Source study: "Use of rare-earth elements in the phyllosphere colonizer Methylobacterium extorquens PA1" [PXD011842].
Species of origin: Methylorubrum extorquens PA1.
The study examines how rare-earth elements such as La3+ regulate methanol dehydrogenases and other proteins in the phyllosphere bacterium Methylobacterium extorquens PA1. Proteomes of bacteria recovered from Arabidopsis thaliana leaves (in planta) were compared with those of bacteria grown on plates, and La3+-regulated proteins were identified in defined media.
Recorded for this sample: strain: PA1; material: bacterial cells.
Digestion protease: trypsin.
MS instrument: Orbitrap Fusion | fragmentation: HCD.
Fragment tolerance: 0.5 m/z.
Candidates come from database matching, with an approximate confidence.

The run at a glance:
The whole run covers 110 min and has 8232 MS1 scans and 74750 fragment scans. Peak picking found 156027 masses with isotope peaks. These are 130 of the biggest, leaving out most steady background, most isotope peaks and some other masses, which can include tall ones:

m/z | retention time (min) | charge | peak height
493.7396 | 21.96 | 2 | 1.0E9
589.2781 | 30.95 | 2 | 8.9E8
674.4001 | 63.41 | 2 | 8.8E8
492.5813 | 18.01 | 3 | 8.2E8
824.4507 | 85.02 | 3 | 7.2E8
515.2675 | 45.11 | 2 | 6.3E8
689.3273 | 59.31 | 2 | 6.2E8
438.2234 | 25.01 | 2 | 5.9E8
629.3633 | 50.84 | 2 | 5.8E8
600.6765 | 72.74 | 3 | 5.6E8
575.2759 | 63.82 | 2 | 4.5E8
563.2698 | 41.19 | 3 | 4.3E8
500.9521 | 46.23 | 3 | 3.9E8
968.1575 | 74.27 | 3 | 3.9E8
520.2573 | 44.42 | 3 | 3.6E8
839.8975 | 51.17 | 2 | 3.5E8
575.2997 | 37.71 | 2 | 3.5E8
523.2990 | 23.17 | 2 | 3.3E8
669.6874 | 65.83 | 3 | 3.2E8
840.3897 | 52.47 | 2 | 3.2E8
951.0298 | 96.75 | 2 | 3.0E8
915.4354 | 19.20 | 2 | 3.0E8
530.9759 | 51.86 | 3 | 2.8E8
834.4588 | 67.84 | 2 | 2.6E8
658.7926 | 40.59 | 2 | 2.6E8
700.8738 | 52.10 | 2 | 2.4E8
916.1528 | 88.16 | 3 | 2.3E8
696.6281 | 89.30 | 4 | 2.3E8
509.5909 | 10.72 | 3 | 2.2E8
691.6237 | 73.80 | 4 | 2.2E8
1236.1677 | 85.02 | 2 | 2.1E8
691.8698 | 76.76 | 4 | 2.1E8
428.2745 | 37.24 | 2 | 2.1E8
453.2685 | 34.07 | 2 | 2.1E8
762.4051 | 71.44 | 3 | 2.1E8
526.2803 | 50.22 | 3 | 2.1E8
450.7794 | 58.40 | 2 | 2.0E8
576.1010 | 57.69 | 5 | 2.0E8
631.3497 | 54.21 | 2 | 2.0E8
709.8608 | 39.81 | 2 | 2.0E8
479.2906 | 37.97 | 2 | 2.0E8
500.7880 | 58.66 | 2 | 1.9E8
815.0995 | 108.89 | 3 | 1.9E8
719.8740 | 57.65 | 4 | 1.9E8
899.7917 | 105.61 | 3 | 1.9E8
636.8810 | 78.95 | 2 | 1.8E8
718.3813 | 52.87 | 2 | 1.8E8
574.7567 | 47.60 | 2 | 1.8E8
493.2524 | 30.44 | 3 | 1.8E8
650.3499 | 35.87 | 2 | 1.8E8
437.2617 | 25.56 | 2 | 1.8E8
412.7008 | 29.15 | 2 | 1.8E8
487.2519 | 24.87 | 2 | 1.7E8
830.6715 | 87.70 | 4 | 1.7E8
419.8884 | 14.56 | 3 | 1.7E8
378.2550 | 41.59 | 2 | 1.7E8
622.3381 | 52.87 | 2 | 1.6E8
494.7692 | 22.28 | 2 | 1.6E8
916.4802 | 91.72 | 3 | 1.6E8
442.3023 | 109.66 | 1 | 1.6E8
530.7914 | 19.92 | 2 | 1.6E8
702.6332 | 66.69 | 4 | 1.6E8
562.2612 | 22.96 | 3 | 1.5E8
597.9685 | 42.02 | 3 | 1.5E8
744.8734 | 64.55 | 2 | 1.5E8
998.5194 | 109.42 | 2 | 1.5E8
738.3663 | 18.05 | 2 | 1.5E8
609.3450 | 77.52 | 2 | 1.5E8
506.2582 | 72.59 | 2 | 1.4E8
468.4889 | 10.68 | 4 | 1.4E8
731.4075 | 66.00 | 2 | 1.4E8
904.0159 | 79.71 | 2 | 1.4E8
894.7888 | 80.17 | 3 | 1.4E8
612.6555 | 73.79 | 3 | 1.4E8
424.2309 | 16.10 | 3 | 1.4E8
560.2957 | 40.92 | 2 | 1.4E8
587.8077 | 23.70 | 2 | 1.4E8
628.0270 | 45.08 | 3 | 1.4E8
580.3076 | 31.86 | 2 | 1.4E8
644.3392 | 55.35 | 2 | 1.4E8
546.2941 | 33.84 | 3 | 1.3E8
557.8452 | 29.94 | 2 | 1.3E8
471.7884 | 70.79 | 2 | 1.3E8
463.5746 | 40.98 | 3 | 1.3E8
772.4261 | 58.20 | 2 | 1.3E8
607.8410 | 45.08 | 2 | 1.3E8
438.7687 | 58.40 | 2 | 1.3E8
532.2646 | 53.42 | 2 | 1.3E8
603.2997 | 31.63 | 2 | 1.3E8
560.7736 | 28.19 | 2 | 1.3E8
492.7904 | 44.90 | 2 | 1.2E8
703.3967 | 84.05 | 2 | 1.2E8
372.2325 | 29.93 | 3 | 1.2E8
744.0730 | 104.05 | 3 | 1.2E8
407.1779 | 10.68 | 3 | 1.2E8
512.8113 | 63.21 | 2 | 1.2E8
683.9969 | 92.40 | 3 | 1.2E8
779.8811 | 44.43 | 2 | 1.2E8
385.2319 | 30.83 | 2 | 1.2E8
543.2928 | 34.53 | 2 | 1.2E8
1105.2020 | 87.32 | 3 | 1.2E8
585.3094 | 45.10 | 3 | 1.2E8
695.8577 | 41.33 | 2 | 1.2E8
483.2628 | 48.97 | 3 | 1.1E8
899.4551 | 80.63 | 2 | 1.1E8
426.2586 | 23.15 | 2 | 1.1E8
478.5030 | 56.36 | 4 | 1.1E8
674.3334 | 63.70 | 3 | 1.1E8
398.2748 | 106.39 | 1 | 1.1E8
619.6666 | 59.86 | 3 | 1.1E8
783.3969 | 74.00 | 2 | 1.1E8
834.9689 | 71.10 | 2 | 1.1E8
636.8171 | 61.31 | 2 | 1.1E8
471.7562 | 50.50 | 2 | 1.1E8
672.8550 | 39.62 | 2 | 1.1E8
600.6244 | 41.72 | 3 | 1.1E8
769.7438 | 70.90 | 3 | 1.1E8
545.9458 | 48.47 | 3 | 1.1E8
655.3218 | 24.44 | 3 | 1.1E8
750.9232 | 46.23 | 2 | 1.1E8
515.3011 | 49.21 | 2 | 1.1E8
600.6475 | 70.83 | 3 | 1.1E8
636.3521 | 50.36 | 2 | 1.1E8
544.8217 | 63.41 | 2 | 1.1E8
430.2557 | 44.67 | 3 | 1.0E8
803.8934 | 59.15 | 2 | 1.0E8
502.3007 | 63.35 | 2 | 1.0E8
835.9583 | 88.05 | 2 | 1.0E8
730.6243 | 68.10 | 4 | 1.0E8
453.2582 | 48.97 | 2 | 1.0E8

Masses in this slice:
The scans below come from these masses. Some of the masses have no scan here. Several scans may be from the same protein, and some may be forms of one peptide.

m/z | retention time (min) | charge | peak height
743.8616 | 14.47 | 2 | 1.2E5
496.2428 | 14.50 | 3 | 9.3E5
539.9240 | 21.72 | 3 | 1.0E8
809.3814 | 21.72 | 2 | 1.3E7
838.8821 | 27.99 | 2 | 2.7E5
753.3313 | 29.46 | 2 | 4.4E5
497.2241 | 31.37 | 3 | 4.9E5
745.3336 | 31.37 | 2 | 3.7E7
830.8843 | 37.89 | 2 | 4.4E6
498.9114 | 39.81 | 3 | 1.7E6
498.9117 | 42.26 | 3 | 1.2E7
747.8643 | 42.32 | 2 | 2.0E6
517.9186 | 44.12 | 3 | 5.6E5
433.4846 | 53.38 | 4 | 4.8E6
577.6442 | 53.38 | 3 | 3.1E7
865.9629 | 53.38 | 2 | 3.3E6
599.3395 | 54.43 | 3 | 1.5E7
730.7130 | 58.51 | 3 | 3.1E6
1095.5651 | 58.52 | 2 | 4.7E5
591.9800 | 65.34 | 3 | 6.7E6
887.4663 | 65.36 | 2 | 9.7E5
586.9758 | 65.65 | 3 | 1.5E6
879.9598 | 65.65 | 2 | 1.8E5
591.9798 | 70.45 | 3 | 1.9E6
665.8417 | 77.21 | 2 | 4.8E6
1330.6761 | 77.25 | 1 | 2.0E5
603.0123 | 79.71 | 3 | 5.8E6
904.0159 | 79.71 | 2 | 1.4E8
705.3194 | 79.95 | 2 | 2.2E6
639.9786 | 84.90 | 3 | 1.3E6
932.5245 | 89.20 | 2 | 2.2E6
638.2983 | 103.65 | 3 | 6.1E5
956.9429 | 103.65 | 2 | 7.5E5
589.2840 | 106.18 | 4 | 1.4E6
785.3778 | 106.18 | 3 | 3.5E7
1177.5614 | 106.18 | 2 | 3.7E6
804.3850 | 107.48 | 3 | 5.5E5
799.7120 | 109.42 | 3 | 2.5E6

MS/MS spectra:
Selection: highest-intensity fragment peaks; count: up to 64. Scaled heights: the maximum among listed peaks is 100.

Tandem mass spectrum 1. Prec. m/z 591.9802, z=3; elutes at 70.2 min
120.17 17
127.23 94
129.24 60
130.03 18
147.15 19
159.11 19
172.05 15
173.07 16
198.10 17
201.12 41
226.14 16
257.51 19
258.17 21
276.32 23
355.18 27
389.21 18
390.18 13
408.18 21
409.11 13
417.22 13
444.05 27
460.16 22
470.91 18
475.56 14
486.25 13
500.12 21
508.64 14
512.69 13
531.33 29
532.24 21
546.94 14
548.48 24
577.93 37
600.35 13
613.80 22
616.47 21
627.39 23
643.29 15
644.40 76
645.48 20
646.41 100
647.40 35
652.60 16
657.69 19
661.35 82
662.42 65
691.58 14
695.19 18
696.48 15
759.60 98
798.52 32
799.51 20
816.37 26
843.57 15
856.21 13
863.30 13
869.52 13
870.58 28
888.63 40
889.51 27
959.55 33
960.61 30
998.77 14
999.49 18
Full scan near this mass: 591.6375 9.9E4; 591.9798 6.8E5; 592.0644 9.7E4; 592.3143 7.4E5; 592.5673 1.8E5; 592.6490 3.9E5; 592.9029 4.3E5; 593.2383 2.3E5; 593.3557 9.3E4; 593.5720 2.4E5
Fragment annotation: 147.15 [y1]; 276.32 [y2]; 389.21 [y3]; 646.41 [y6]; 759.60 [y7]; 888.63 [y8]; 959.55 [y9]; 644.40 [b6]; 444.05 [b8²⁺]; 508.64 [b9²⁺]; 129.24 [y1-H2O]; 258.17 [y2-H2O]; 226.14 [b2-H2O]; 627.39 [b6-NH3]; 798.52 [b7-NH3]; 460.16 [b4 or y4]; 531.33 [y5 or b5]; 645.48 [b6 iso1]; 647.40 [y6 iso1]; 799.51 [b7-NH3 iso1]; 889.51 [y8 iso1]
Proposed sequence: KDDTALK[+43.0058]AEIDAALEK (medium) / [+43.0058]-KDDTALKAEIDAALEK (very low)
The peaks do not settle the modification site.
Protein: Methanol oxidation protein MxaJ (mxaJ, A0A2N9AKP6, Methylorubrum extorquens)

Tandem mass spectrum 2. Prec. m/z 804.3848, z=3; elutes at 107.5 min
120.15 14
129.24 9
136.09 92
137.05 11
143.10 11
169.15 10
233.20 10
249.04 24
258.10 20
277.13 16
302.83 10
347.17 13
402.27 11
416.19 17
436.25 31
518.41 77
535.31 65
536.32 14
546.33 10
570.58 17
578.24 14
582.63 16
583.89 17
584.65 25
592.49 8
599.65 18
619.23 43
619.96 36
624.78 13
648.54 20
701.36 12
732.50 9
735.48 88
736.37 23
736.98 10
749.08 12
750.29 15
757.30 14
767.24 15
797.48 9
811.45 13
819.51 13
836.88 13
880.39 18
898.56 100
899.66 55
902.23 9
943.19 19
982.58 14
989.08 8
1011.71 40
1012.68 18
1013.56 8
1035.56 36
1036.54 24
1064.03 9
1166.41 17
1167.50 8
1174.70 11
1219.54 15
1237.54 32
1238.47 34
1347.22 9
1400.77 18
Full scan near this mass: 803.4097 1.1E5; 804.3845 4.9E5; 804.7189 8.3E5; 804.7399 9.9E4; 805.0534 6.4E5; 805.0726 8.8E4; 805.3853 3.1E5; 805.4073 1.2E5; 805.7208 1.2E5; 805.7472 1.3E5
Fragment annotation: 436.25 [y3]; 535.31 [y4]; 648.54 [y5]; 735.48 [y6]; 898.56 [y7]; 1011.71 [y8]; 1174.70 [y9]; 518.41 [b8²⁺]; 1166.41 [b9]; 583.89 [b9²⁺]; 1237.54 [b10]; 619.23 [b10²⁺]; 1400.77 [b11]; 757.30 [b12²⁺]; 1219.54 [b10-H2O]; 258.10 [a2]; 120.15 [immonium F]; 136.09 [immonium Y]; 536.32 [y4 iso1]; 736.37 [y6 iso1]; 899.66 [y7 iso1]; 1012.68 [y8 iso1]; 1167.50 [b9 iso1]
Proposed sequence: [+57.0215]-DIGRYEEDMAYLYSLVNFR (very low)
Protein: Methanol oxidation protein MxaJ (mxaJ, A0A2N9AKP6, Methylorubrum extorquens), if the peptide is right

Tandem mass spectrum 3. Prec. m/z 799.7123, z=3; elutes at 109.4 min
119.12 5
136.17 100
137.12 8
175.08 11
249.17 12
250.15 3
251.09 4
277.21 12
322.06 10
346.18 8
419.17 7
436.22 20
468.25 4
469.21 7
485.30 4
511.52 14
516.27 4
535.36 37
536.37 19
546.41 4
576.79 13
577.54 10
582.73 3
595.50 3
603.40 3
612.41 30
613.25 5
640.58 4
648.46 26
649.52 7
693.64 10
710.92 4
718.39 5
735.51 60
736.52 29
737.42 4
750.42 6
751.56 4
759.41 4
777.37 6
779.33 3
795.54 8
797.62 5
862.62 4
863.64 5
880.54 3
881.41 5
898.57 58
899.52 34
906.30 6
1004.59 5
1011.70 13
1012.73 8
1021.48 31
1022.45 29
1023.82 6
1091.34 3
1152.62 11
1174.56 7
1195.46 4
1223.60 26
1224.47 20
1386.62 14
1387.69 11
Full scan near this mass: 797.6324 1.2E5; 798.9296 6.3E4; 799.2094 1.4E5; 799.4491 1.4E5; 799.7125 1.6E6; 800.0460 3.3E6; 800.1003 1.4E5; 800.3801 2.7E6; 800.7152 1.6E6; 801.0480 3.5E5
Fragment annotation: 175.08 [y1]; 436.22 [y3]; 535.36 [y4]; 648.46 [y5]; 735.51 [y6]; 898.57 [y7]; 1011.70 [y8]; 1174.56 [y9]; 485.30 [b4]; 777.37 [b6]; 1021.48 [b8]; 511.52 [b8²⁺]; 1152.62 [b9]; 576.79 [b9²⁺]; 1223.60 [b10]; 612.41 [b10²⁺]; 1386.62 [b11]; 693.64 [b11²⁺]; 750.42 [b12²⁺]; 718.39 [y6-NH3]; 880.54 [y7-H2O]; 468.25 [b4-NH3]; 759.41 [b6-H2O]; 603.40 [b10-H2O²⁺]; 136.17 [immonium Y]; 649.52 [y5 iso1]; 736.52 [y6 iso1]; 899.52 [y7 iso1]; 1012.73 [y8 iso1]; 1224.47 [b10 iso1]; 1387.69 [b11 iso1]
Proposed sequence: [+43.0058]-DIGRYEEDMAYLYSLVNFR (low)
Protein: Methanol oxidation protein MxaJ (mxaJ, A0A2N9AKP6, Methylorubrum extorquens), if the peptide is right

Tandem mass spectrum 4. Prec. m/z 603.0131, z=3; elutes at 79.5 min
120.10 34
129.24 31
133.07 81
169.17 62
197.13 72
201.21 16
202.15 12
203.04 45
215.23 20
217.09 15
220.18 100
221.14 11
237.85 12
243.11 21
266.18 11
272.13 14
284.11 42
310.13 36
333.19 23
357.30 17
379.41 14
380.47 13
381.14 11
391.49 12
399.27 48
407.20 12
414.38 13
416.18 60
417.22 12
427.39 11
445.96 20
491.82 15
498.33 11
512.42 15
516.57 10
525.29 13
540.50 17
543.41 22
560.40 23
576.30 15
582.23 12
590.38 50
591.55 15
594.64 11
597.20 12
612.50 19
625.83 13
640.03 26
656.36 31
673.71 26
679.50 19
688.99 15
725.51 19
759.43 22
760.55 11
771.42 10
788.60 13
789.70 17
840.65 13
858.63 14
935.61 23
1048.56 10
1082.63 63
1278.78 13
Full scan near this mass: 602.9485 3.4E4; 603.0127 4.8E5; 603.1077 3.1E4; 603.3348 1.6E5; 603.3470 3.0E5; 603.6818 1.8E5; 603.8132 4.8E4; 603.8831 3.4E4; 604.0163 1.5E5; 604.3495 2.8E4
Fragment annotation: 133.07 [y1]; 220.18 [y2]; 416.18 [y4]; 725.51 [y7]; 243.11 [b2]; 427.39 [b4]; 540.50 [b5]; 1082.63 [b10]; 590.38 [b11²⁺]; 1278.78 [b12]; 640.03 [b12²⁺]; 203.04 [y2-NH3]; 215.23 [a2]; 399.27 [b7²⁺ or a4]; 597.20 [prec-H2O³⁺]; 417.22 [y4 iso1]
Proposed sequence: IEAILKEEGVPVLPVSN (high)
Protein: Methanol oxidation protein MxaJ (mxaJ, A0A2N9AKP6, Methylorubrum extorquens)

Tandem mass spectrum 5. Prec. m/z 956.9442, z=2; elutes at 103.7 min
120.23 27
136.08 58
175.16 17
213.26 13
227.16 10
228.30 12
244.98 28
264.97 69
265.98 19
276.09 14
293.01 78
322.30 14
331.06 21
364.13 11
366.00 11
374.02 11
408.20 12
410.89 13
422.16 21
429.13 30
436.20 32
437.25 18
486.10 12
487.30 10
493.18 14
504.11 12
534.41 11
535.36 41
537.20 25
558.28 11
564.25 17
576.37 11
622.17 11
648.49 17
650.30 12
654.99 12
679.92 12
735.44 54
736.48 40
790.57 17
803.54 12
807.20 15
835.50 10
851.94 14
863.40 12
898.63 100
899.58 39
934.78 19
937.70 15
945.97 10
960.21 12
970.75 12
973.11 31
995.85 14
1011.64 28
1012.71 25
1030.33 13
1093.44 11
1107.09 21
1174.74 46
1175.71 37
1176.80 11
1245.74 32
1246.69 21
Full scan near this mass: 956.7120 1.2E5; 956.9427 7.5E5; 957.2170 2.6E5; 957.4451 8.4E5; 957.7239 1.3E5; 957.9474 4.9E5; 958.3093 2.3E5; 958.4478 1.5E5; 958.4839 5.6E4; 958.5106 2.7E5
Fragment annotation: 175.16 [y1]; 322.30 [y2]; 436.20 [y3]; 535.36 [y4]; 648.49 [y5]; 735.44 [y6]; 898.63 [y7]; 1011.64 [y8]; 1174.74 [y9]; 1245.74 [y10]; 293.01 [b2]; 422.16 [b3]; 537.20 [b4]; 650.30 [b5-H2O]; 120.23 [immonium F]; 899.58 [y7 iso1]; 1175.71 [y9 iso1]; 1246.69 [y10 iso1]
Proposed sequence: YEEDMAYLYSLVNFR (high)
Protein: Methanol oxidation protein MxaJ (mxaJ, A0A2N9AKP6, Methylorubrum extorquens)

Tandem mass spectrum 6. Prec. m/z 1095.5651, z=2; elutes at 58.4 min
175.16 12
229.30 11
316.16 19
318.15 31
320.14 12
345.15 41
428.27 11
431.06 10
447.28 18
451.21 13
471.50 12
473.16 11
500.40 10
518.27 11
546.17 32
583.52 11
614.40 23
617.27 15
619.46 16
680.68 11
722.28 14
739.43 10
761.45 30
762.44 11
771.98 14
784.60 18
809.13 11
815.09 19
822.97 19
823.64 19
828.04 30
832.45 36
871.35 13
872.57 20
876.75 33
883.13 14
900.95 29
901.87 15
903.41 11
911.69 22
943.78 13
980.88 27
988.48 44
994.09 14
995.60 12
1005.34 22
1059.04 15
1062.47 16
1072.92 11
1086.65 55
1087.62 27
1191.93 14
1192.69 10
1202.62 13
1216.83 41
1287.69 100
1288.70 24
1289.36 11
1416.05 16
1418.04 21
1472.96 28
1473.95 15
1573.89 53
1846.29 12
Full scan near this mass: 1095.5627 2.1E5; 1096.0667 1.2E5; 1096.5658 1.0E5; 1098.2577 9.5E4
Fragment annotation: 175.16 [y1]; 345.15 [y3]; 614.40 [y6]; 761.45 [y7]; 832.45 [y8]; 988.48 [y10]; 1087.62 [y11]; 1216.83 [y12]; 1287.69 [y13]; 1472.96 [y15]; 1573.89 [y16]; 822.97 [y17²⁺]; 872.57 [y18²⁺]; 318.15 [b3]; 447.28 [b4]; 546.17 [b5]; 617.27 [b6]; 903.41 [b9]; 1202.62 [b12]; 518.27 [a5]; 1086.65 [prec-H2O²⁺]; 762.44 [y7 iso1]; 1288.70 [y13 iso1]; 1473.95 [y15 iso1]
Proposed sequence: MVSEVATGKAEVGVAFGPDVAR (high)
Protein: Methanol oxidation protein MxaJ (mxaJ, A0A2N9AKP6, Methylorubrum extorquens)

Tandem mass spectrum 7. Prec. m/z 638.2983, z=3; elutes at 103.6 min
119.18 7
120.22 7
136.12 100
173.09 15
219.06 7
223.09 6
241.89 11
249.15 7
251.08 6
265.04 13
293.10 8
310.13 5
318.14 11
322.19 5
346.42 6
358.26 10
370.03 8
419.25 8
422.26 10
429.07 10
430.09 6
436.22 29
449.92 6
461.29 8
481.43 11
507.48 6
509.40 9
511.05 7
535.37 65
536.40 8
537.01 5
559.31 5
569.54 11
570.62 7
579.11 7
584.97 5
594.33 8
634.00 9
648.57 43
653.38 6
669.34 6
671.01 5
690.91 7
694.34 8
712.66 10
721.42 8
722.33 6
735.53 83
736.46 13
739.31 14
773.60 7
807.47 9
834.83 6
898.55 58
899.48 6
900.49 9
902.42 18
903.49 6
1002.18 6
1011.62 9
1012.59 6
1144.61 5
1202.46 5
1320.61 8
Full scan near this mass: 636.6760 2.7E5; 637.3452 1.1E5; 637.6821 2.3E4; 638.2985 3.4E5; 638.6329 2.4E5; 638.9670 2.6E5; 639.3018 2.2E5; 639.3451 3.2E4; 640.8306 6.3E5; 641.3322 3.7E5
The same neutral mass as scan 5, at another charge and at about the same time. The peaks in common include scan 5's b3, y2, y3, y4, y5, y6, y7 and y8.
Fragment annotation: 322.19 [y2]; 436.22 [y3]; 535.37 [y4]; 648.57 [y5]; 735.53 [y6]; 898.55 [y7]; 449.92 [y7²⁺]; 1011.62 [y8]; 293.10 [b2]; 422.26 [b3]; 739.31 [b6]; 902.42 [b7]; 419.25 [y3-NH3]; 120.22 [immonium F]; 136.12 [immonium Y]; 536.40 [y4 iso1]; 736.46 [y6 iso1]; 899.48 [y7 iso1]; 903.49 [b7 iso1]; 1012.59 [y8 iso1]
Proposed sequence: YEEDMAYLYSLVNFR (high)
Protein: Methanol oxidation protein MxaJ (mxaJ, A0A2N9AKP6, Methylorubrum extorquens)

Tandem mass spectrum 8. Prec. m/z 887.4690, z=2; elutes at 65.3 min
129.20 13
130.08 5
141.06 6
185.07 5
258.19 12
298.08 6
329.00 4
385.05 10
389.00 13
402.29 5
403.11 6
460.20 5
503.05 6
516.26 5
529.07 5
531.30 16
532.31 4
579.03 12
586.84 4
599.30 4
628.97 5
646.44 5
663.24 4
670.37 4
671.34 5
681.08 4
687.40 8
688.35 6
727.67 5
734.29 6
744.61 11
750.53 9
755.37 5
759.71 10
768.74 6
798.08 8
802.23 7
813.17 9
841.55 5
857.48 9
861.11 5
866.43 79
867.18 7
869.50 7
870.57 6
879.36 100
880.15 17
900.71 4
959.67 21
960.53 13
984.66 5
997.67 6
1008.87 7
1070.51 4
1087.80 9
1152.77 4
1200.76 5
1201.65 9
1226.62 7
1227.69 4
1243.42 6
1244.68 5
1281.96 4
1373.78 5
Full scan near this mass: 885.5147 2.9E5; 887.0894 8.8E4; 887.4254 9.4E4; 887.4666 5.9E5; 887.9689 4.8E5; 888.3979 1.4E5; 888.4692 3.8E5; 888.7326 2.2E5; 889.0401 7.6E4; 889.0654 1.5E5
Fragment annotation: 460.20 [y4]; 531.30 [y5]; 646.44 [y6]; 759.71 [y7]; 959.67 [y9]; 1087.80 [y10]; 1200.76 [y11]; 744.61 [y14²⁺]; 802.23 [y15²⁺]; 402.29 [b3]; 687.40 [b6]; 129.20 [y1-H2O]; 258.19 [y2-H2O]; 385.05 [b3-NH3]; 670.37 [b6-NH3]; 869.50 [b8-NH3]; 997.67 [b9-H2O]; 1226.62 [b11-NH3]; 879.36 [prec-NH3²⁺]; 532.31 [y5 iso1]; 960.53 [y9 iso1]; 1227.69 [b11-NH3 iso1]
Proposed sequence: K[+43.0058]DDTALKAEIDAALEK (medium) / [+43.0058]-KDDTALKAEIDAALEK (very low)
The peaks do not settle the modification site.
Protein: Methanol oxidation protein MxaJ (mxaJ, A0A2N9AKP6, Methylorubrum extorquens)

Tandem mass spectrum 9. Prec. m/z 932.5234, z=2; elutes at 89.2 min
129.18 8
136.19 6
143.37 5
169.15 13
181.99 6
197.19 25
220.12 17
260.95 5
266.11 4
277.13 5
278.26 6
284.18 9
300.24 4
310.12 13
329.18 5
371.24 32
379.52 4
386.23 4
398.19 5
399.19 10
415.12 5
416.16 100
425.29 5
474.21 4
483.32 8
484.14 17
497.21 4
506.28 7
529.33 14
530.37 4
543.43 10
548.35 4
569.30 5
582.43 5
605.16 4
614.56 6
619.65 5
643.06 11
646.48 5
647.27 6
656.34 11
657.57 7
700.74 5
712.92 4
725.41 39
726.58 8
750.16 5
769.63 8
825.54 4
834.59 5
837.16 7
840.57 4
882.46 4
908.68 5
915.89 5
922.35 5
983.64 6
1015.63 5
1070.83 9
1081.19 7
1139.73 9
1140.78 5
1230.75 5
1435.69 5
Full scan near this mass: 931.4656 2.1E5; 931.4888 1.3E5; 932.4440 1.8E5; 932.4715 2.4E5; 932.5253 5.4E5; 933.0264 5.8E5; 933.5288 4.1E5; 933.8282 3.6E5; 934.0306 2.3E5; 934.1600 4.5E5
Against scan 4, the neutral mass is about 57.01 Da heavier. Shared peaks include that scan's y2 and y4. Moved by the same mass: scan 4's b2 to 300.24, b4 to 484.14.
Fragment annotation: 220.12 [y2]; 416.16 [y4]; 529.33 [y5]; 300.24 [b2]; 371.24 [b3]; 484.14 [b4]; 983.64 [b8]; 398.19 [y4-H2O]; 399.19 [y4-NH3]; 569.30 [a5]; 725.41 [y7 or b6]; 1139.73 [b10 or y11]; 530.37 [y5 iso1]
Proposed sequence: [+57.0215]-IEAILKEEGVPVLPVSN (medium)
Protein: Methanol oxidation protein MxaJ (mxaJ, A0A2N9AKP6, Methylorubrum extorquens), if the peptide is right

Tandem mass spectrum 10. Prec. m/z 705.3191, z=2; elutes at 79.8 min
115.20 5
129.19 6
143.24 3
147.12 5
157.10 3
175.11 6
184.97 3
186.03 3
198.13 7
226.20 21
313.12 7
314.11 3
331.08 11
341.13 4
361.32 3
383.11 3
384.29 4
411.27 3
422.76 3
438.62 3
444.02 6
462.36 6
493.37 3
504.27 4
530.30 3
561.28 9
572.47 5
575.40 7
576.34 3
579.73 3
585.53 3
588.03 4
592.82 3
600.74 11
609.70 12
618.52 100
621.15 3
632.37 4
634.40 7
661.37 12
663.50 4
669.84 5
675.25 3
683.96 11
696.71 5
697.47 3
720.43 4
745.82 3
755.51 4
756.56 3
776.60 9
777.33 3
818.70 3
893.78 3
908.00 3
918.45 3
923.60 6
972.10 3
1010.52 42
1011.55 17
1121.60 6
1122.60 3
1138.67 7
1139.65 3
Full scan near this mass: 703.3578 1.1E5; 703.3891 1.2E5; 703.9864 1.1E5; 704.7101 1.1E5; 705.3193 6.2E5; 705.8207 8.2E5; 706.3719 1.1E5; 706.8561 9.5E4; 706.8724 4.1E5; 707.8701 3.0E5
Fragment annotation: 462.36 [y4]; 661.37 [y6]; 776.60 [y7]; 923.60 [y8]; 1010.52 [y9]; 1138.67 [y10]; 618.52 [y11²⁺]; 634.40 [b5]; 1121.60 [y10-NH3]; 609.70 [y11-H2O²⁺]; 383.11 [b3-NH3]; 147.12 [a1]; 331.08 [y3 or y6²⁺]; 1011.55 [y9 iso1]; 1122.60 [y10-NH3 iso1]; 1139.65 [y10 iso1]
Proposed sequence: [+43.0058]-MPQSFDQAMGVR (fairly high)
Protein: Methanol oxidation protein MxaJ (mxaJ, A0A2N9AKP6, Methylorubrum extorquens)

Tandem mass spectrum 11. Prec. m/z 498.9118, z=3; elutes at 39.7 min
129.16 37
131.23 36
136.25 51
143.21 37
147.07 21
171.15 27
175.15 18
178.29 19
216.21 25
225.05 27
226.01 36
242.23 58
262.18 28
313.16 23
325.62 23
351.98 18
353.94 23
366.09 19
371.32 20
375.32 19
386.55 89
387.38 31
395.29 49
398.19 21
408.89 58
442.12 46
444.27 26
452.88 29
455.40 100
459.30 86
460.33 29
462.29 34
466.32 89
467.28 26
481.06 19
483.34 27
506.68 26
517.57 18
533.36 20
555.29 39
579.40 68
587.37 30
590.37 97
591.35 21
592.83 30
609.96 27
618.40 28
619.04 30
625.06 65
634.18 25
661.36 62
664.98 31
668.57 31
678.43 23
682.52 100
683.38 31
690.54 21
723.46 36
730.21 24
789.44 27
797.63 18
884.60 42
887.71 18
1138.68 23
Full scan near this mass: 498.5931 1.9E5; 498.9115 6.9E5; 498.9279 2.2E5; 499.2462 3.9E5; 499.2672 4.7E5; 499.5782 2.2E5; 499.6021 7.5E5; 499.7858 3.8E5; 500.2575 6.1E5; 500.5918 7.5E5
Fragment annotation: 147.07 [y1]; 459.30 [y4]; 590.37 [y5]; 661.36 [y6]; 789.44 [y7]; 395.29 [y7²⁺]; 452.88 [y8²⁺]; 1138.68 [y10]; 634.18 [y11²⁺]; 682.52 [y12²⁺]; 455.40 [y12³⁺]; 353.94 [b6²⁺]; 129.16 [y1-H2O]; 408.89 [b7-H2O²⁺]; 460.33 [y4 iso1]
Proposed sequence: MPQSFDQAMGVRK (high)
Protein: Methanol oxidation protein MxaJ (mxaJ, A0A2N9AKP6, Methylorubrum extorquens)

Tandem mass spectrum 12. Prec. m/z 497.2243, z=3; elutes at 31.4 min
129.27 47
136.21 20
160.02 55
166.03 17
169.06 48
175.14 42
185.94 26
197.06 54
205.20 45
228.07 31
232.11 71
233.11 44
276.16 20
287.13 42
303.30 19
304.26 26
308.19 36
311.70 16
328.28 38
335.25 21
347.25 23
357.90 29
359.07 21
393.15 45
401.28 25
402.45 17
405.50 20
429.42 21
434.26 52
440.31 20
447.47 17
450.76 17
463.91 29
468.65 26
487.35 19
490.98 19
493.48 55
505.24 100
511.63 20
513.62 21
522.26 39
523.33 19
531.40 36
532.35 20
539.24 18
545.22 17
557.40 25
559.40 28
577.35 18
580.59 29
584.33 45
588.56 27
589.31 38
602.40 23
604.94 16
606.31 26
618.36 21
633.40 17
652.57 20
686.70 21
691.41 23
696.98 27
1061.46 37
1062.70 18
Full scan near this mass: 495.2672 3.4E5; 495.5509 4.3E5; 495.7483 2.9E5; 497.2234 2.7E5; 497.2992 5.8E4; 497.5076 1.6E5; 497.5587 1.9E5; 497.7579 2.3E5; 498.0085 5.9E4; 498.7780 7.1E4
Fragment annotation: 175.14 [y1]; 232.11 [y2]; 347.25 [y3]; 434.26 [y4]; 505.24 [y5]; 633.40 [y6]; 1061.46 [y10]; 531.40 [y10²⁺]; 429.42 [b8²⁺]; 493.48 [b9²⁺]; 205.20 [a2]
Proposed sequence: MTPVPDDTQASDGR (high)
Protein: Methanol oxidation protein MxaJ (mxaJ, A0A2N9AKP6, Methylorubrum extorquens)

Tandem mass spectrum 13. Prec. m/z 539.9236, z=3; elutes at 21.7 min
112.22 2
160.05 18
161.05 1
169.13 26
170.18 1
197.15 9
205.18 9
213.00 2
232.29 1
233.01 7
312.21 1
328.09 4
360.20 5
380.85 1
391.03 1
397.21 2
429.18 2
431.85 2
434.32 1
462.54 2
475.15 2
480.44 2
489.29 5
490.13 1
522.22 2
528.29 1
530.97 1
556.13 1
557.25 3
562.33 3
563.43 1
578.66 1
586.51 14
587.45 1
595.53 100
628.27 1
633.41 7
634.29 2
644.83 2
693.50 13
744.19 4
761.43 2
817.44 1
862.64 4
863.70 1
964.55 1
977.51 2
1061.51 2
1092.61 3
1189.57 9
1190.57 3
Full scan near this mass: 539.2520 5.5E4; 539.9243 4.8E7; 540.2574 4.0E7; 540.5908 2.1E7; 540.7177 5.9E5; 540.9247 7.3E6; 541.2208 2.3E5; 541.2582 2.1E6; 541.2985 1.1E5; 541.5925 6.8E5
Compared with scan 12, the neutral mass is about 128.10 Da heavier. Shifted by that mass: scan 12's y2 to 360.20 (y3 here), y4 to 562.33 (y5 here), y5 to 633.41 (y6 here), y6 to 761.43 (y7 here), y10 to 1189.57 (y11 here).
Fragment annotation: 360.20 [y3]; 562.33 [y5]; 633.41 [y6]; 761.43 [y7]; 862.64 [y8]; 977.51 [y9]; 489.29 [y9²⁺]; 1092.61 [y10]; 1189.57 [y11]; 595.53 [y11²⁺]; 397.21 [y11³⁺]; 644.83 [y12²⁺]; 693.50 [y13²⁺]; 744.19 [y14²⁺]; 233.01 [b2]; 586.51 [y11-H2O²⁺]; 205.18 [a2]; 563.43 [y5 iso1]; 634.29 [y6 iso1]; 863.70 [y8 iso1]; 1190.57 [y11 iso1]
Proposed sequence: MTPVPDDTQASDGRK (high)
Protein: Methanol oxidation protein MxaJ (mxaJ, A0A2N9AKP6, Methylorubrum extorquens)

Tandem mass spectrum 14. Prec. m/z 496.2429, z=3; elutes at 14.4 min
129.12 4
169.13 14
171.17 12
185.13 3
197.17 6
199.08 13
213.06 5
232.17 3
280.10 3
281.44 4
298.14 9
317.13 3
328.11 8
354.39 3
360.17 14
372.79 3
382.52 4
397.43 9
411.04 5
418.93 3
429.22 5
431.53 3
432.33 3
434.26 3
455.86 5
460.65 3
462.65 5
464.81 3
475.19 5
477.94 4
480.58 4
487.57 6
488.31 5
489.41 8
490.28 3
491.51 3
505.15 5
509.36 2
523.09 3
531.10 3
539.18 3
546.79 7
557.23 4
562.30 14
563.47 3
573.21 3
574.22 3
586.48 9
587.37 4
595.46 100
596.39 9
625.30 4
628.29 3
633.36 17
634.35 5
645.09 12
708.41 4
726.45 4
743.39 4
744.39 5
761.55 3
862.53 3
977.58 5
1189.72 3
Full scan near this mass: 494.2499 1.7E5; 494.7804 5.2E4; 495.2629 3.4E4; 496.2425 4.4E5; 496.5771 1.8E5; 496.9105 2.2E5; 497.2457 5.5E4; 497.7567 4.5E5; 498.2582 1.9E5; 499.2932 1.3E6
Compared with scan 13, the neutral mass is about 131.04 Da lighter. Shared peaks include that scan's y5, y6, y8, y9, y9²⁺, y11²⁺, y11³⁺ and y12²⁺.
Fragment annotation: 360.17 [y3]; 475.19 [y4]; 562.30 [y5]; 633.36 [y6]; 317.13 [y6²⁺]; 862.53 [y8]; 977.58 [y9]; 489.41 [y9²⁺]; 546.79 [y10²⁺]; 595.46 [y11²⁺]; 397.43 [y11³⁺]; 645.09 [y12²⁺]; 199.08 [b2]; 298.14 [b3]; 625.30 [b6]; 726.45 [b7]; 129.12 [y1-H2O]; 743.39 [y7-H2O]; 586.48 [y11-H2O²⁺]; 280.10 [b3-H2O]; 171.17 [a2]; 563.47 [y5 iso1]; 634.35 [y6 iso1]
Proposed sequence: TPVPDDTQASDGRK (high)
Protein: Methanol oxidation protein MxaJ (mxaJ, A0A2N9AKP6, Methylorubrum extorquens)

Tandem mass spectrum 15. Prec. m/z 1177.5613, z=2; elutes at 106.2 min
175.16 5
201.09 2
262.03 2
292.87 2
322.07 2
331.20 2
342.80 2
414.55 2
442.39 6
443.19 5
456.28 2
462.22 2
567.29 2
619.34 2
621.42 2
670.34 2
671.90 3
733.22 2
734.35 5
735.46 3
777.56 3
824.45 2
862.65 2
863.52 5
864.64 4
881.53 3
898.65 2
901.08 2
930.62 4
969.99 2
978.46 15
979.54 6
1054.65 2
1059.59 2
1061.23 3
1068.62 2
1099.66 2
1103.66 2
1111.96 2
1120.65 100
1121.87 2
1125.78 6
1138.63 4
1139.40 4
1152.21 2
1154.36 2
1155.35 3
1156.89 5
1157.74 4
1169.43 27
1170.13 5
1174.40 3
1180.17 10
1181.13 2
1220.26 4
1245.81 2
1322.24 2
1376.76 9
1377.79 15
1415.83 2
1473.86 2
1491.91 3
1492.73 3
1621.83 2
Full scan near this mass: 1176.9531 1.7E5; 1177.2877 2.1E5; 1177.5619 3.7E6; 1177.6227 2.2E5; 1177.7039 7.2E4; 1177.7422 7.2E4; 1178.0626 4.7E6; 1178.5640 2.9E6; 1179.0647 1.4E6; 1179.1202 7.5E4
Relative to scan 5, this peptide measures about 441.23 Da heavier. Shared peaks include scan 5's y1, y2, y7 and y10. Shifted by that mass: that scan's b2 to 734.35 (b6 here), b3 to 863.52 (b7 here), b4 to 978.46 (b8 here).
Fragment annotation: 175.16 [y1]; 322.07 [y2]; 898.65 [y7]; 1245.81 [y10]; 1376.76 [y11]; 1491.91 [y12]; 442.39 [b4]; 734.35 [b6]; 863.52 [b7]; 978.46 [b8]; 881.53 [y7-NH3]; 201.09 [a2]; 1169.43 [prec-NH3²⁺]; 979.54 [b8 iso1]; 1492.73 [y12 iso1]
Proposed sequence: DIGRYEEDMAYLYSLVNFR (high)
Protein: Methanol oxidation protein MxaJ (mxaJ, A0A2N9AKP6, Methylorubrum extorquens)

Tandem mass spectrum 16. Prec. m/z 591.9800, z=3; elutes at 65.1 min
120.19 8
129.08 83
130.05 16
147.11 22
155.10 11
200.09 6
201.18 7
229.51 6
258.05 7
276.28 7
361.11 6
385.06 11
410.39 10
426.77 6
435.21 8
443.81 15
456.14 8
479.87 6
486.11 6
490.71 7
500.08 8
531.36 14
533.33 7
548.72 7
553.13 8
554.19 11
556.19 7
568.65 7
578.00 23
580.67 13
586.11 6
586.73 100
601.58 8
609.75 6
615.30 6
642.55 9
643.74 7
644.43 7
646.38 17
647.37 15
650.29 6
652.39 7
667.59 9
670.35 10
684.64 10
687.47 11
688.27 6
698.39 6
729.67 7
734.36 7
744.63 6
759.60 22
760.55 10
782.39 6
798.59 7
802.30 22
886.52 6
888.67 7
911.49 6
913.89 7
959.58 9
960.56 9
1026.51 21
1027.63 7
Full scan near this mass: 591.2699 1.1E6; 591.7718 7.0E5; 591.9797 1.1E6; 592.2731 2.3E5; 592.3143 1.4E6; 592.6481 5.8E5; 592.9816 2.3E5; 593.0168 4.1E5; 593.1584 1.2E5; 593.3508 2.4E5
Fragment annotation: 147.11 [y1]; 276.28 [y2]; 531.36 [y5]; 646.38 [y6]; 759.60 [y7]; 888.67 [y8]; 959.58 [y9]; 744.63 [y14²⁺]; 802.30 [y15²⁺]; 886.52 [b8]; 443.81 [b8²⁺]; 129.08 [y1-H2O]; 670.35 [b6-NH3]; 684.64 [b13-H2O²⁺]; 760.55 [y7 iso1]
Proposed sequence: [+43.0058]-KDDTALKAEIDAALEK (fairly high)
Protein: Methanol oxidation protein MxaJ (mxaJ, A0A2N9AKP6, Methylorubrum extorquens)

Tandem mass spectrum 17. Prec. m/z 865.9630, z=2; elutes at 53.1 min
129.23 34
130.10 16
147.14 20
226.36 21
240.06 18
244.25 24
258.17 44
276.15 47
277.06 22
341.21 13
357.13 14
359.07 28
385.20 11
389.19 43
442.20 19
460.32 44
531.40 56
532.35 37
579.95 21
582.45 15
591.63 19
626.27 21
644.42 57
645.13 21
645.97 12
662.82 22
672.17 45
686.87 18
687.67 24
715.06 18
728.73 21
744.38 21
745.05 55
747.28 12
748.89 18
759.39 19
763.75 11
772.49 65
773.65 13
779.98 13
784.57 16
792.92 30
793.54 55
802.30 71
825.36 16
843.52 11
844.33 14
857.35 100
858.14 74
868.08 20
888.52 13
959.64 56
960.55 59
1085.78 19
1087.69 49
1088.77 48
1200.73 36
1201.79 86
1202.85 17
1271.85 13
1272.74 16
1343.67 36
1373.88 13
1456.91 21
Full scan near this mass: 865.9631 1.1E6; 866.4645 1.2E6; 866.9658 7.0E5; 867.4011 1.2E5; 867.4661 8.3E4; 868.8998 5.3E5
Relative to scan 16, this peptide measures about 43.01 Da lighter. The peaks in common include that scan's y1, y2, y5, y7, y8, y9 and y15²⁺. Shifted by that mass: scan 16's b8 to 843.52.
Fragment annotation: 147.14 [y1]; 276.15 [y2]; 389.19 [y3]; 531.40 [y5]; 759.39 [y7]; 888.52 [y8]; 959.64 [y9]; 1087.69 [y10]; 1200.73 [y11]; 1271.85 [y12]; 686.87 [y13²⁺]; 802.30 [y15²⁺]; 244.25 [b2]; 644.42 [b6]; 772.49 [b7]; 843.52 [b8]; 1085.78 [b10]; 672.17 [b13²⁺]; 129.23 [y1-H2O]; 341.21 [b3-H2O]; 442.20 [b4-H2O]; 460.32 [y4 or b4]; 857.35 [prec-H2O²⁺]; 773.65 [b7 iso1]
Proposed sequence: KDDTALKAEIDAALEK (high)
Protein: Methanol oxidation protein MxaJ (mxaJ, A0A2N9AKP6, Methylorubrum extorquens)

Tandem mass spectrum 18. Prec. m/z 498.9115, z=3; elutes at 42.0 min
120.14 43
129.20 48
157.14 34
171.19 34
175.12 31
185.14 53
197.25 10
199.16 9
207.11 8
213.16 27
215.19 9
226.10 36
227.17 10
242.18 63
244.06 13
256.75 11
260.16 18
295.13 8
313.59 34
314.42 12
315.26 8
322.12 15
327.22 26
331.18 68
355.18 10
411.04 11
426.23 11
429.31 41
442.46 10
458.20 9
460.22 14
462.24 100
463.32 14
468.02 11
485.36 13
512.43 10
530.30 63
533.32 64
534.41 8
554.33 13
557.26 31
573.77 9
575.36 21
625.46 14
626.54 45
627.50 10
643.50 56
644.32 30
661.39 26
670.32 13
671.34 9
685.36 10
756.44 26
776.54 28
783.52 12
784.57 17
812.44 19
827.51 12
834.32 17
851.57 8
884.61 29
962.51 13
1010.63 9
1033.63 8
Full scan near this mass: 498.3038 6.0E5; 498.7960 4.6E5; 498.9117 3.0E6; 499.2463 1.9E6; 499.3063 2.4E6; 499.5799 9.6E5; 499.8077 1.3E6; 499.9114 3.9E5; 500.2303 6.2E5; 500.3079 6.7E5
Relative to scan 10, this peptide measures about 85.09 Da heavier. Shared peaks include that scan's y4, y6 and y9.
Fragment annotation: 175.12 [y1]; 331.18 [y3]; 462.24 [y4]; 533.32 [y5]; 661.39 [y6]; 1010.63 [y9]; 260.16 [b2]; 485.36 [b4]; 834.32 [b7]; 962.51 [b8]; 1033.63 [b9]; 157.14 [y1-H2O]; 242.18 [b2-H2O]; 554.33 [b5-H2O]; 573.77 [b10-H2O²⁺]; 120.14 [immonium F]; 463.32 [y4 iso1]; 534.41 [y5 iso1]
Proposed sequence: KMPQSFDQAMGVR (high)
Protein: Methanol oxidation protein MxaJ (mxaJ, A0A2N9AKP6, Methylorubrum extorquens)

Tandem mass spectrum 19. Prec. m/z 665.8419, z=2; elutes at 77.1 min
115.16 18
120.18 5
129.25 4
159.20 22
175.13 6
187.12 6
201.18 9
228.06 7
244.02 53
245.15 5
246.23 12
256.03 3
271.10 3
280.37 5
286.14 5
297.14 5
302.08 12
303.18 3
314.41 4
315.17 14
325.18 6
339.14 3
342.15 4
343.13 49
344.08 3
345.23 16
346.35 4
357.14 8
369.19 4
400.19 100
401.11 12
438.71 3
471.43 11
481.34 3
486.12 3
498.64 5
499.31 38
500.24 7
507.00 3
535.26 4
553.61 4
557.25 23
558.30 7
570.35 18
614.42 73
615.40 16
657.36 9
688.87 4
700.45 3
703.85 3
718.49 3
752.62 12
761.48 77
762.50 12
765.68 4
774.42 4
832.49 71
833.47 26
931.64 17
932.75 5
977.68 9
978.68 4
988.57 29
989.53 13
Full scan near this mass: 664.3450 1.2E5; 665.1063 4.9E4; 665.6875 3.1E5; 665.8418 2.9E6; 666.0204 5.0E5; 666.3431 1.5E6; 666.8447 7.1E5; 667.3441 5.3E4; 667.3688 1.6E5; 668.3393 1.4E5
Relative to scan 6, the neutral mass is about 859.45 Da lighter. Shared peaks include scan 6's y1, y3, y6, y7, y8 and y10. Shifted by that mass: that scan's b12 to 343.13 (b3 here).
Fragment annotation: 175.13 [y1]; 246.23 [y2]; 345.23 [y3]; 557.25 [y5]; 614.42 [y6]; 761.48 [y7]; 832.49 [y8]; 931.64 [y9]; 988.57 [y10]; 115.16 [b1]; 244.02 [b2]; 343.13 [b3]; 400.19 [b4]; 499.31 [b5]; 570.35 [b6]; 774.42 [b8]; 325.18 [b3-H2O]; 481.34 [b5-H2O]; 315.17 [a3]; 120.18 [immonium F]; 401.11 [b4 iso1]; 500.24 [b5 iso1]; 558.30 [y5 iso1]; 615.40 [y6 iso1]; 762.50 [y7 iso1]; 833.47 [y8 iso1]; 932.75 [y9 iso1]; 989.53 [y10 iso1]
Proposed sequence: [+43.0058]-AEVGVAFGPDVAR (fairly high)
Protein: Methanol oxidation protein MxaJ (mxaJ, A0A2N9AKP6, Methylorubrum extorquens)

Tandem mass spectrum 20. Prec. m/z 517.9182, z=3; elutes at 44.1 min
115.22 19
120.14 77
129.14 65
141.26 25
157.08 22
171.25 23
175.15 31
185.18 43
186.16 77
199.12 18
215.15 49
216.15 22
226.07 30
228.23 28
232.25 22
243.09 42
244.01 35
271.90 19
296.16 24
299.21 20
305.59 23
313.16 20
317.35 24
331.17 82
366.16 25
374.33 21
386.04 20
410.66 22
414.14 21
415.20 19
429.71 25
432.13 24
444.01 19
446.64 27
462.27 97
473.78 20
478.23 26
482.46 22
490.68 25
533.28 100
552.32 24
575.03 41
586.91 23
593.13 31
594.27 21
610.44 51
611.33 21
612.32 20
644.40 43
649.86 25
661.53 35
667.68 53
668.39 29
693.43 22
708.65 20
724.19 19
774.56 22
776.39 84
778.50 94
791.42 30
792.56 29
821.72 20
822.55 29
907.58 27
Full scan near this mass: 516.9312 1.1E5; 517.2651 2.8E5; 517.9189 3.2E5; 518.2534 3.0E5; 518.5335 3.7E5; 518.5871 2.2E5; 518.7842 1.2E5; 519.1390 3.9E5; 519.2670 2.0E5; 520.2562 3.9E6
Compared with scan 18, the neutral mass is about 57.02 Da heavier. Recurring here: that scan's y1, y4 and y5.
Fragment annotation: 175.15 [y1]; 462.27 [y4]; 533.28 [y5]; 186.16 [b1]; 414.14 [b3]; 271.90 [b4²⁺]; 157.08 [y1-H2O]; 299.21 [b2-H2O]; 331.17 [y3 or y6²⁺]; 776.39 [y7 or b6]; 120.14 [immonium F]
Proposed sequence: [+57.0215]-KMPQSFDQAMGVR (fairly high)
Protein: Methanol oxidation protein MxaJ (mxaJ, A0A2N9AKP6, Methylorubrum extorquens)

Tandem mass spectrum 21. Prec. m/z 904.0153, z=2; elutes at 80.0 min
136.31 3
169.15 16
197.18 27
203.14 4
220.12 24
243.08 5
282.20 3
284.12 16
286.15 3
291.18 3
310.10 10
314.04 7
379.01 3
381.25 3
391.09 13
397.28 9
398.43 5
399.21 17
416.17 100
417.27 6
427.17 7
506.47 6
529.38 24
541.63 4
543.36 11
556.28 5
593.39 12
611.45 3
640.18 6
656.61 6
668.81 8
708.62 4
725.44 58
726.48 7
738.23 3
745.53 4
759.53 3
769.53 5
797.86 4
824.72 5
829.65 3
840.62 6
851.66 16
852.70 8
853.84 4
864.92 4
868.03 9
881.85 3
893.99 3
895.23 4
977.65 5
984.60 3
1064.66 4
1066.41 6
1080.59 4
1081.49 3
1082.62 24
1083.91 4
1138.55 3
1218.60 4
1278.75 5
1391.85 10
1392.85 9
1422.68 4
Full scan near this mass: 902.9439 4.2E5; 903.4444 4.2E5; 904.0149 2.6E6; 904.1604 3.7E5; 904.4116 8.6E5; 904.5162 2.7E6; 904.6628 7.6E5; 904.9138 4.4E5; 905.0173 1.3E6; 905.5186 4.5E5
Same neutral mass as scan 4, in a different charge state and at about the same time. The peaks in common include scan 4's b2, b4, b10, b12, y2, y4 and y7.
Fragment annotation: 220.12 [y2]; 416.17 [y4]; 529.38 [y5]; 725.44 [y7]; 243.08 [b2]; 314.04 [b3]; 427.17 [b4]; 1082.62 [b10]; 1278.75 [b12]; 1391.85 [b13]; 203.14 [y2-NH3]; 611.45 [y6-NH3]; 1064.66 [b10-H2O]; 286.15 [a3]; 769.53 [a7]; 399.21 [a4 or y4-NH3]; 895.23 [prec-H2O²⁺]; 417.27 [y4 iso1]; 726.48 [y7 iso1]; 1392.85 [b13 iso1]
Proposed sequence: IEAILKEEGVPVLPVSN (high)
Protein: Methanol oxidation protein MxaJ (mxaJ, A0A2N9AKP6, Methylorubrum extorquens)

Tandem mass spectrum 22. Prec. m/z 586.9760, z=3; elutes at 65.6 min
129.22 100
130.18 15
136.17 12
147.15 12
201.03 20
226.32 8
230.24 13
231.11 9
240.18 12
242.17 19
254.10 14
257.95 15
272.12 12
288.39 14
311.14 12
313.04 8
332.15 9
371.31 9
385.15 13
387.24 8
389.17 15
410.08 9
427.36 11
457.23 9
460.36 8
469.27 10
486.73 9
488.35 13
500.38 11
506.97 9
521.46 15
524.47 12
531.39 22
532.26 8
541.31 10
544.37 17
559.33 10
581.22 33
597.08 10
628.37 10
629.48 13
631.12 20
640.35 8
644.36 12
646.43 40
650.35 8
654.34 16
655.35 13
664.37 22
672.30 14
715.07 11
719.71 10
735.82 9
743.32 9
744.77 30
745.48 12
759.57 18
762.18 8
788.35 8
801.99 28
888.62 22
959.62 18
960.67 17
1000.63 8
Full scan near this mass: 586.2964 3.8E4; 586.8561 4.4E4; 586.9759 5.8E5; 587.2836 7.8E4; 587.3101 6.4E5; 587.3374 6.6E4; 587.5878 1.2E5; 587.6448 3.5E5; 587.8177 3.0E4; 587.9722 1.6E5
Against scan 17, the neutral mass is about 27.99 Da heavier. The peaks in common include scan 17's y1, y3, y5, y7, y8, y9 and y15²⁺. Shifted by that mass: that scan's b2 to 272.12, b6 to 672.30.
Fragment annotation: 147.15 [y1]; 389.17 [y3]; 460.36 [y4]; 531.39 [y5]; 646.43 [y6]; 759.57 [y7]; 888.62 [y8]; 959.62 [y9]; 544.37 [y10²⁺]; 744.77 [y14²⁺]; 801.99 [y15²⁺]; 272.12 [b2]; 387.24 [b3]; 488.35 [b4]; 559.33 [b5]; 672.30 [b6]; 1000.63 [b9]; 650.35 [b12²⁺]; 541.31 [b5-H2O]; 654.34 [b6-H2O]; 129.22 [a1 or y1-H2O]; 581.22 [prec-H2O³⁺]; 532.26 [y5 iso1]
Proposed sequence: [+27.9949]-KDDTALKAEIDAALEK (fairly high)
Protein: Methanol oxidation protein MxaJ (mxaJ, A0A2N9AKP6, Methylorubrum extorquens)

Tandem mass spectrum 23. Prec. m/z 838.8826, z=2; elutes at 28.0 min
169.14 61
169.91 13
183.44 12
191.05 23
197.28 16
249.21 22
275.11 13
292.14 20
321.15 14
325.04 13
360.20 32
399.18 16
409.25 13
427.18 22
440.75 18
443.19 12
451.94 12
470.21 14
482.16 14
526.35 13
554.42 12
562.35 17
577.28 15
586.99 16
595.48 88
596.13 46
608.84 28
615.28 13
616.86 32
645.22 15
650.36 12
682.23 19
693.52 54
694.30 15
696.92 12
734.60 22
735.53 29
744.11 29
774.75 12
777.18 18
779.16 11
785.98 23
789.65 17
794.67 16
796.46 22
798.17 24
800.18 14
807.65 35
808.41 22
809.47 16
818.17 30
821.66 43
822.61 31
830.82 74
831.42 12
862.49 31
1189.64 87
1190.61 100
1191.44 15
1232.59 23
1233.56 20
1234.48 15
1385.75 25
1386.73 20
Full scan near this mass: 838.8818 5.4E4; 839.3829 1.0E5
Relative to scan 13, this peptide measures about 59.00 Da heavier. Shared peaks include scan 13's y3, y5, y8, y11, y11²⁺, y13²⁺ and y14²⁺. Shifted by that mass: that scan's b2 to 292.14.
Fragment annotation: 360.20 [y3]; 562.35 [y5]; 862.49 [y8]; 1189.64 [y11]; 595.48 [y11²⁺]; 1385.75 [y13]; 693.52 [y13²⁺]; 744.11 [y14²⁺]; 191.05 [b1]; 292.14 [b2]; 470.21 [b4-H2O]; 682.23 [b6-H2O]; 830.82 [prec-NH3²⁺]; 1386.73 [y13 iso1]
Proposed sequence: [+43.0058]-M[+15.9949]TPVPDDTQASDGRK (fairly high)
Protein: Methanol oxidation protein MxaJ (mxaJ, A0A2N9AKP6, Methylorubrum extorquens)

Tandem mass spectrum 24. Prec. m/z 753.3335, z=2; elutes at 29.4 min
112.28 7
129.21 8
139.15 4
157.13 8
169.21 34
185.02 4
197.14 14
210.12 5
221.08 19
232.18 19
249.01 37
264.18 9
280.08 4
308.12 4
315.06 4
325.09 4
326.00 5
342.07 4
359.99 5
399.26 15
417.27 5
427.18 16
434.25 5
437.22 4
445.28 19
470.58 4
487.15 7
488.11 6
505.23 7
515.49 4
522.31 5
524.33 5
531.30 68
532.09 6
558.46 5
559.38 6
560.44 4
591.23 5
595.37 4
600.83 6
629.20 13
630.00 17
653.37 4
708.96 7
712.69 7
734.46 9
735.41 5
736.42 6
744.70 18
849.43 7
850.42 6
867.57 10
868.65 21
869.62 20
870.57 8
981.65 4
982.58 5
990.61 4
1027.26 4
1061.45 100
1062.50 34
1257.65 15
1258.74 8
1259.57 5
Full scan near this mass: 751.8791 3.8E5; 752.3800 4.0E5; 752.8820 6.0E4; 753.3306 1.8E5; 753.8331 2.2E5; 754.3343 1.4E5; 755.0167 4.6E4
Compared with scan 12, the neutral mass is about 16.00 Da heavier. Shared peaks include scan 12's y2, y4, y5, y10 and y10²⁺.
Fragment annotation: 232.18 [y2]; 434.25 [y4]; 505.23 [y5]; 734.46 [y7]; 849.43 [y8]; 1061.45 [y10]; 531.30 [y10²⁺]; 1257.65 [y12]; 249.01 [b2]; 445.28 [b4]; 157.13 [y1-H2O]; 427.18 [b4-H2O]; 524.33 [b5-H2O]; 221.08 [a2]; 629.20 [y12²⁺ or a6]; 744.70 [prec-H2O²⁺]; 735.41 [y7 iso1]; 1062.50 [y10 iso1]; 1258.74 [y12 iso1]
Proposed sequence: M[+15.9949]TPVPDDTQASDGR (high)
Protein: Methanol oxidation protein MxaJ (mxaJ, A0A2N9AKP6, Methylorubrum extorquens)

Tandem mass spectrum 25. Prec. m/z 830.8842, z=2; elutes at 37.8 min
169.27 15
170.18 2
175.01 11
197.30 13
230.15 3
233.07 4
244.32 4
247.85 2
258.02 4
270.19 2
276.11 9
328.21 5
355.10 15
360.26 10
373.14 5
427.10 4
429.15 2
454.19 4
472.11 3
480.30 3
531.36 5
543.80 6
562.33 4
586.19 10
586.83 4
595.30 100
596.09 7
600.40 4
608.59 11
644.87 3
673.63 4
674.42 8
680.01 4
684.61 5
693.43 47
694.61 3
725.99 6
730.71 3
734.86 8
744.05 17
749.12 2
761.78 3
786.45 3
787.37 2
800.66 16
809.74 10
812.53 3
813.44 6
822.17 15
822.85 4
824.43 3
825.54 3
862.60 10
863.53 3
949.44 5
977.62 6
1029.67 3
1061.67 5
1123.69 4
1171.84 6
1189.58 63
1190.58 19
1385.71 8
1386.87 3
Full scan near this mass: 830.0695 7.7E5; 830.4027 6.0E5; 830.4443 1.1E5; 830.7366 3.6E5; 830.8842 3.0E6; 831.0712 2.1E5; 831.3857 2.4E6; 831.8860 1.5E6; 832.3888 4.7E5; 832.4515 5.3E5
Compared with scan 23, the neutral mass is about 16.00 Da lighter. The peaks in common include that scan's y3, y5, y8, y11, y11²⁺, y13, y13²⁺ and y14²⁺. Moved by the same mass: scan 23's b1 to 175.01, b2 to 276.11.
Fragment annotation: 360.26 [y3]; 562.33 [y5]; 862.60 [y8]; 977.62 [y9]; 1189.58 [y11]; 595.30 [y11²⁺]; 644.87 [y12²⁺]; 1385.71 [y13]; 693.43 [y13²⁺]; 744.05 [y14²⁺]; 175.01 [b1]; 276.11 [b2]; 373.14 [b3]; 472.11 [b4]; 355.10 [b3-H2O]; 454.19 [b4-H2O]; 822.17 [prec-H2O²⁺]; 863.53 [y8 iso1]; 1190.58 [y11 iso1]; 1386.87 [y13 iso1]
Proposed sequence: [+43.0058]-MTPVPDDTQASDGRK (fairly high)
Protein: Methanol oxidation protein MxaJ (mxaJ, A0A2N9AKP6, Methylorubrum extorquens)

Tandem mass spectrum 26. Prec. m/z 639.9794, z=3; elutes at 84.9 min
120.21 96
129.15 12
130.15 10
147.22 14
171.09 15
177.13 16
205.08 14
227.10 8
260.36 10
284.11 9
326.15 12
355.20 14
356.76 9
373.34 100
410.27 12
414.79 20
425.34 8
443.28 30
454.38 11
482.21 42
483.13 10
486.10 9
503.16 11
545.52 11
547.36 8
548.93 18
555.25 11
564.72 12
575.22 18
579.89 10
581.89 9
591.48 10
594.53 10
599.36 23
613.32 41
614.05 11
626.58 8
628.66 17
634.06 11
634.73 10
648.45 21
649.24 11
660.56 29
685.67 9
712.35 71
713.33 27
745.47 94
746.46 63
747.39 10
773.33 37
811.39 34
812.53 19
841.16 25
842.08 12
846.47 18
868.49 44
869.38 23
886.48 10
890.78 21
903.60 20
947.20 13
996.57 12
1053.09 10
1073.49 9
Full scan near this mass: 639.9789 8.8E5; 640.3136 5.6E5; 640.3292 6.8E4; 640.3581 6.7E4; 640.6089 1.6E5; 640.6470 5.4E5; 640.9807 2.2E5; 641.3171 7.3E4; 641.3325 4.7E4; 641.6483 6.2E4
Fragment annotation: 147.22 [y1]; 260.36 [y2]; 591.48 [y5]; 648.45 [y6]; 745.47 [y7]; 846.47 [y8]; 903.60 [y9]; 482.21 [b4]; 613.32 [b5]; 712.35 [b6]; 356.76 [b6²⁺]; 811.39 [b7]; 868.49 [b8]; 129.15 [y1-H2O]; 373.34 [y3-H2O or y7²⁺]; 886.48 [b17²⁺ or y9-NH3]; 634.06 [prec-H2O³⁺]; 120.21 [immonium F]; 483.13 [b4 iso1]; 713.33 [b6 iso1]; 812.53 [b7 iso1]; 869.38 [b8 iso1]
Proposed sequence: [+43.0058]-DVSHMVVGFGTPGEAMLK (low)
Protein: Methanol oxidation protein MxaJ (mxaJ, A0A2N9AKP6, Methylorubrum extorquens), if the peptide is right

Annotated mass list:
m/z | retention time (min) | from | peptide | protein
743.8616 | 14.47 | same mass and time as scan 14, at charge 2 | TPVPDDTQASDGRK | mxaJ
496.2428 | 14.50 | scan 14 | TPVPDDTQASDGRK | mxaJ
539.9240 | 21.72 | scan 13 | MTPVPDDTQASDGRK | mxaJ
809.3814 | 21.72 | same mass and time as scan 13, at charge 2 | MTPVPDDTQASDGRK | mxaJ
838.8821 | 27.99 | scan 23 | [+43.0058]-M[+15.9949]TPVPDDTQASDGRK | mxaJ
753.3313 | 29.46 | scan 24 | M[+15.9949]TPVPDDTQASDGR | mxaJ
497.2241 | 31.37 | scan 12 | MTPVPDDTQASDGR | mxaJ
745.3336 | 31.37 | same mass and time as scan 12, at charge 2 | MTPVPDDTQASDGR | mxaJ
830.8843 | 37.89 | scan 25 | [+43.0058]-MTPVPDDTQASDGRK | mxaJ
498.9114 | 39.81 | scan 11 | MPQSFDQAMGVRK | mxaJ
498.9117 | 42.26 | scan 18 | KMPQSFDQAMGVR | mxaJ
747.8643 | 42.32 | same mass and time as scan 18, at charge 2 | KMPQSFDQAMGVR | mxaJ
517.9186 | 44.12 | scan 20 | [+57.0215]-KMPQSFDQAMGVR | mxaJ
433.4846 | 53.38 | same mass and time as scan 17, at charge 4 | KDDTALKAEIDAALEK | mxaJ
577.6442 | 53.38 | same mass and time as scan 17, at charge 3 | KDDTALKAEIDAALEK | mxaJ
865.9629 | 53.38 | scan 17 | KDDTALKAEIDAALEK | mxaJ
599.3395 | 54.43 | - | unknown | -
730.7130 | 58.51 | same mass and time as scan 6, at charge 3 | MVSEVATGKAEVGVAFGPDVAR | mxaJ
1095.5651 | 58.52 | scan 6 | MVSEVATGKAEVGVAFGPDVAR | mxaJ
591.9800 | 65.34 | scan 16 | [+43.0058]-KDDTALKAEIDAALEK | mxaJ
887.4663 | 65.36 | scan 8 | K[+43.0058]DDTALKAEIDAALEK (site uncertain) | mxaJ
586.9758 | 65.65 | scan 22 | [+27.9949]-KDDTALKAEIDAALEK | mxaJ
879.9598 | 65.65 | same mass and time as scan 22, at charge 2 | [+27.9949]-KDDTALKAEIDAALEK | mxaJ
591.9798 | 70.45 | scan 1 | KDDTALK[+43.0058]AEIDAALEK (site uncertain) | mxaJ
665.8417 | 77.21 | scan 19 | [+43.0058]-AEVGVAFGPDVAR | mxaJ
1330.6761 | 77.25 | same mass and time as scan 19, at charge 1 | [+43.0058]-AEVGVAFGPDVAR | mxaJ
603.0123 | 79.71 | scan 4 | IEAILKEEGVPVLPVSN | mxaJ
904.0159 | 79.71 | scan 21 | IEAILKEEGVPVLPVSN | mxaJ
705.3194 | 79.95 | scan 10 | [+43.0058]-MPQSFDQAMGVR | mxaJ
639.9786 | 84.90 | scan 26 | [+43.0058]-DVSHMVVGFGTPGEAMLK (uncertain) | mxaJ, if the peptide is right
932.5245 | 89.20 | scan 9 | [+57.0215]-IEAILKEEGVPVLPVSN (uncertain) | mxaJ, if the peptide is right
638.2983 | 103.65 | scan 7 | YEEDMAYLYSLVNFR | mxaJ
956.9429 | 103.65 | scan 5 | YEEDMAYLYSLVNFR | mxaJ
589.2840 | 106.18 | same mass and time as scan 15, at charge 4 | DIGRYEEDMAYLYSLVNFR | mxaJ
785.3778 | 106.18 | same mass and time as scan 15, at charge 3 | DIGRYEEDMAYLYSLVNFR | mxaJ
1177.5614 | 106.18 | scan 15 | DIGRYEEDMAYLYSLVNFR | mxaJ
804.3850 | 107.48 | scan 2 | [+57.0215]-DIGRYEEDMAYLYSLVNFR (only a guess) | mxaJ, if the peptide is right
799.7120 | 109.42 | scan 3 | [+43.0058]-DIGRYEEDMAYLYSLVNFR (uncertain) | mxaJ, if the peptide is right

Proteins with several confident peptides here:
- Scans 1, 4, 5, 6, 7, 8, 10, 11, 12, 13, 14, 15, 16, 17, 18, 19, 20, 21, 22, 23, 24 and 25: 12 peptides of Methanol oxidation protein MxaJ (mxaJ, A0A2N9AKP6, Methylorubrum extorquens). These scans cover residues 173-191, 205-226, 237-279 and 284-300 of its 300 residues. Scans 2, 3, 9 and 26 may belong here too.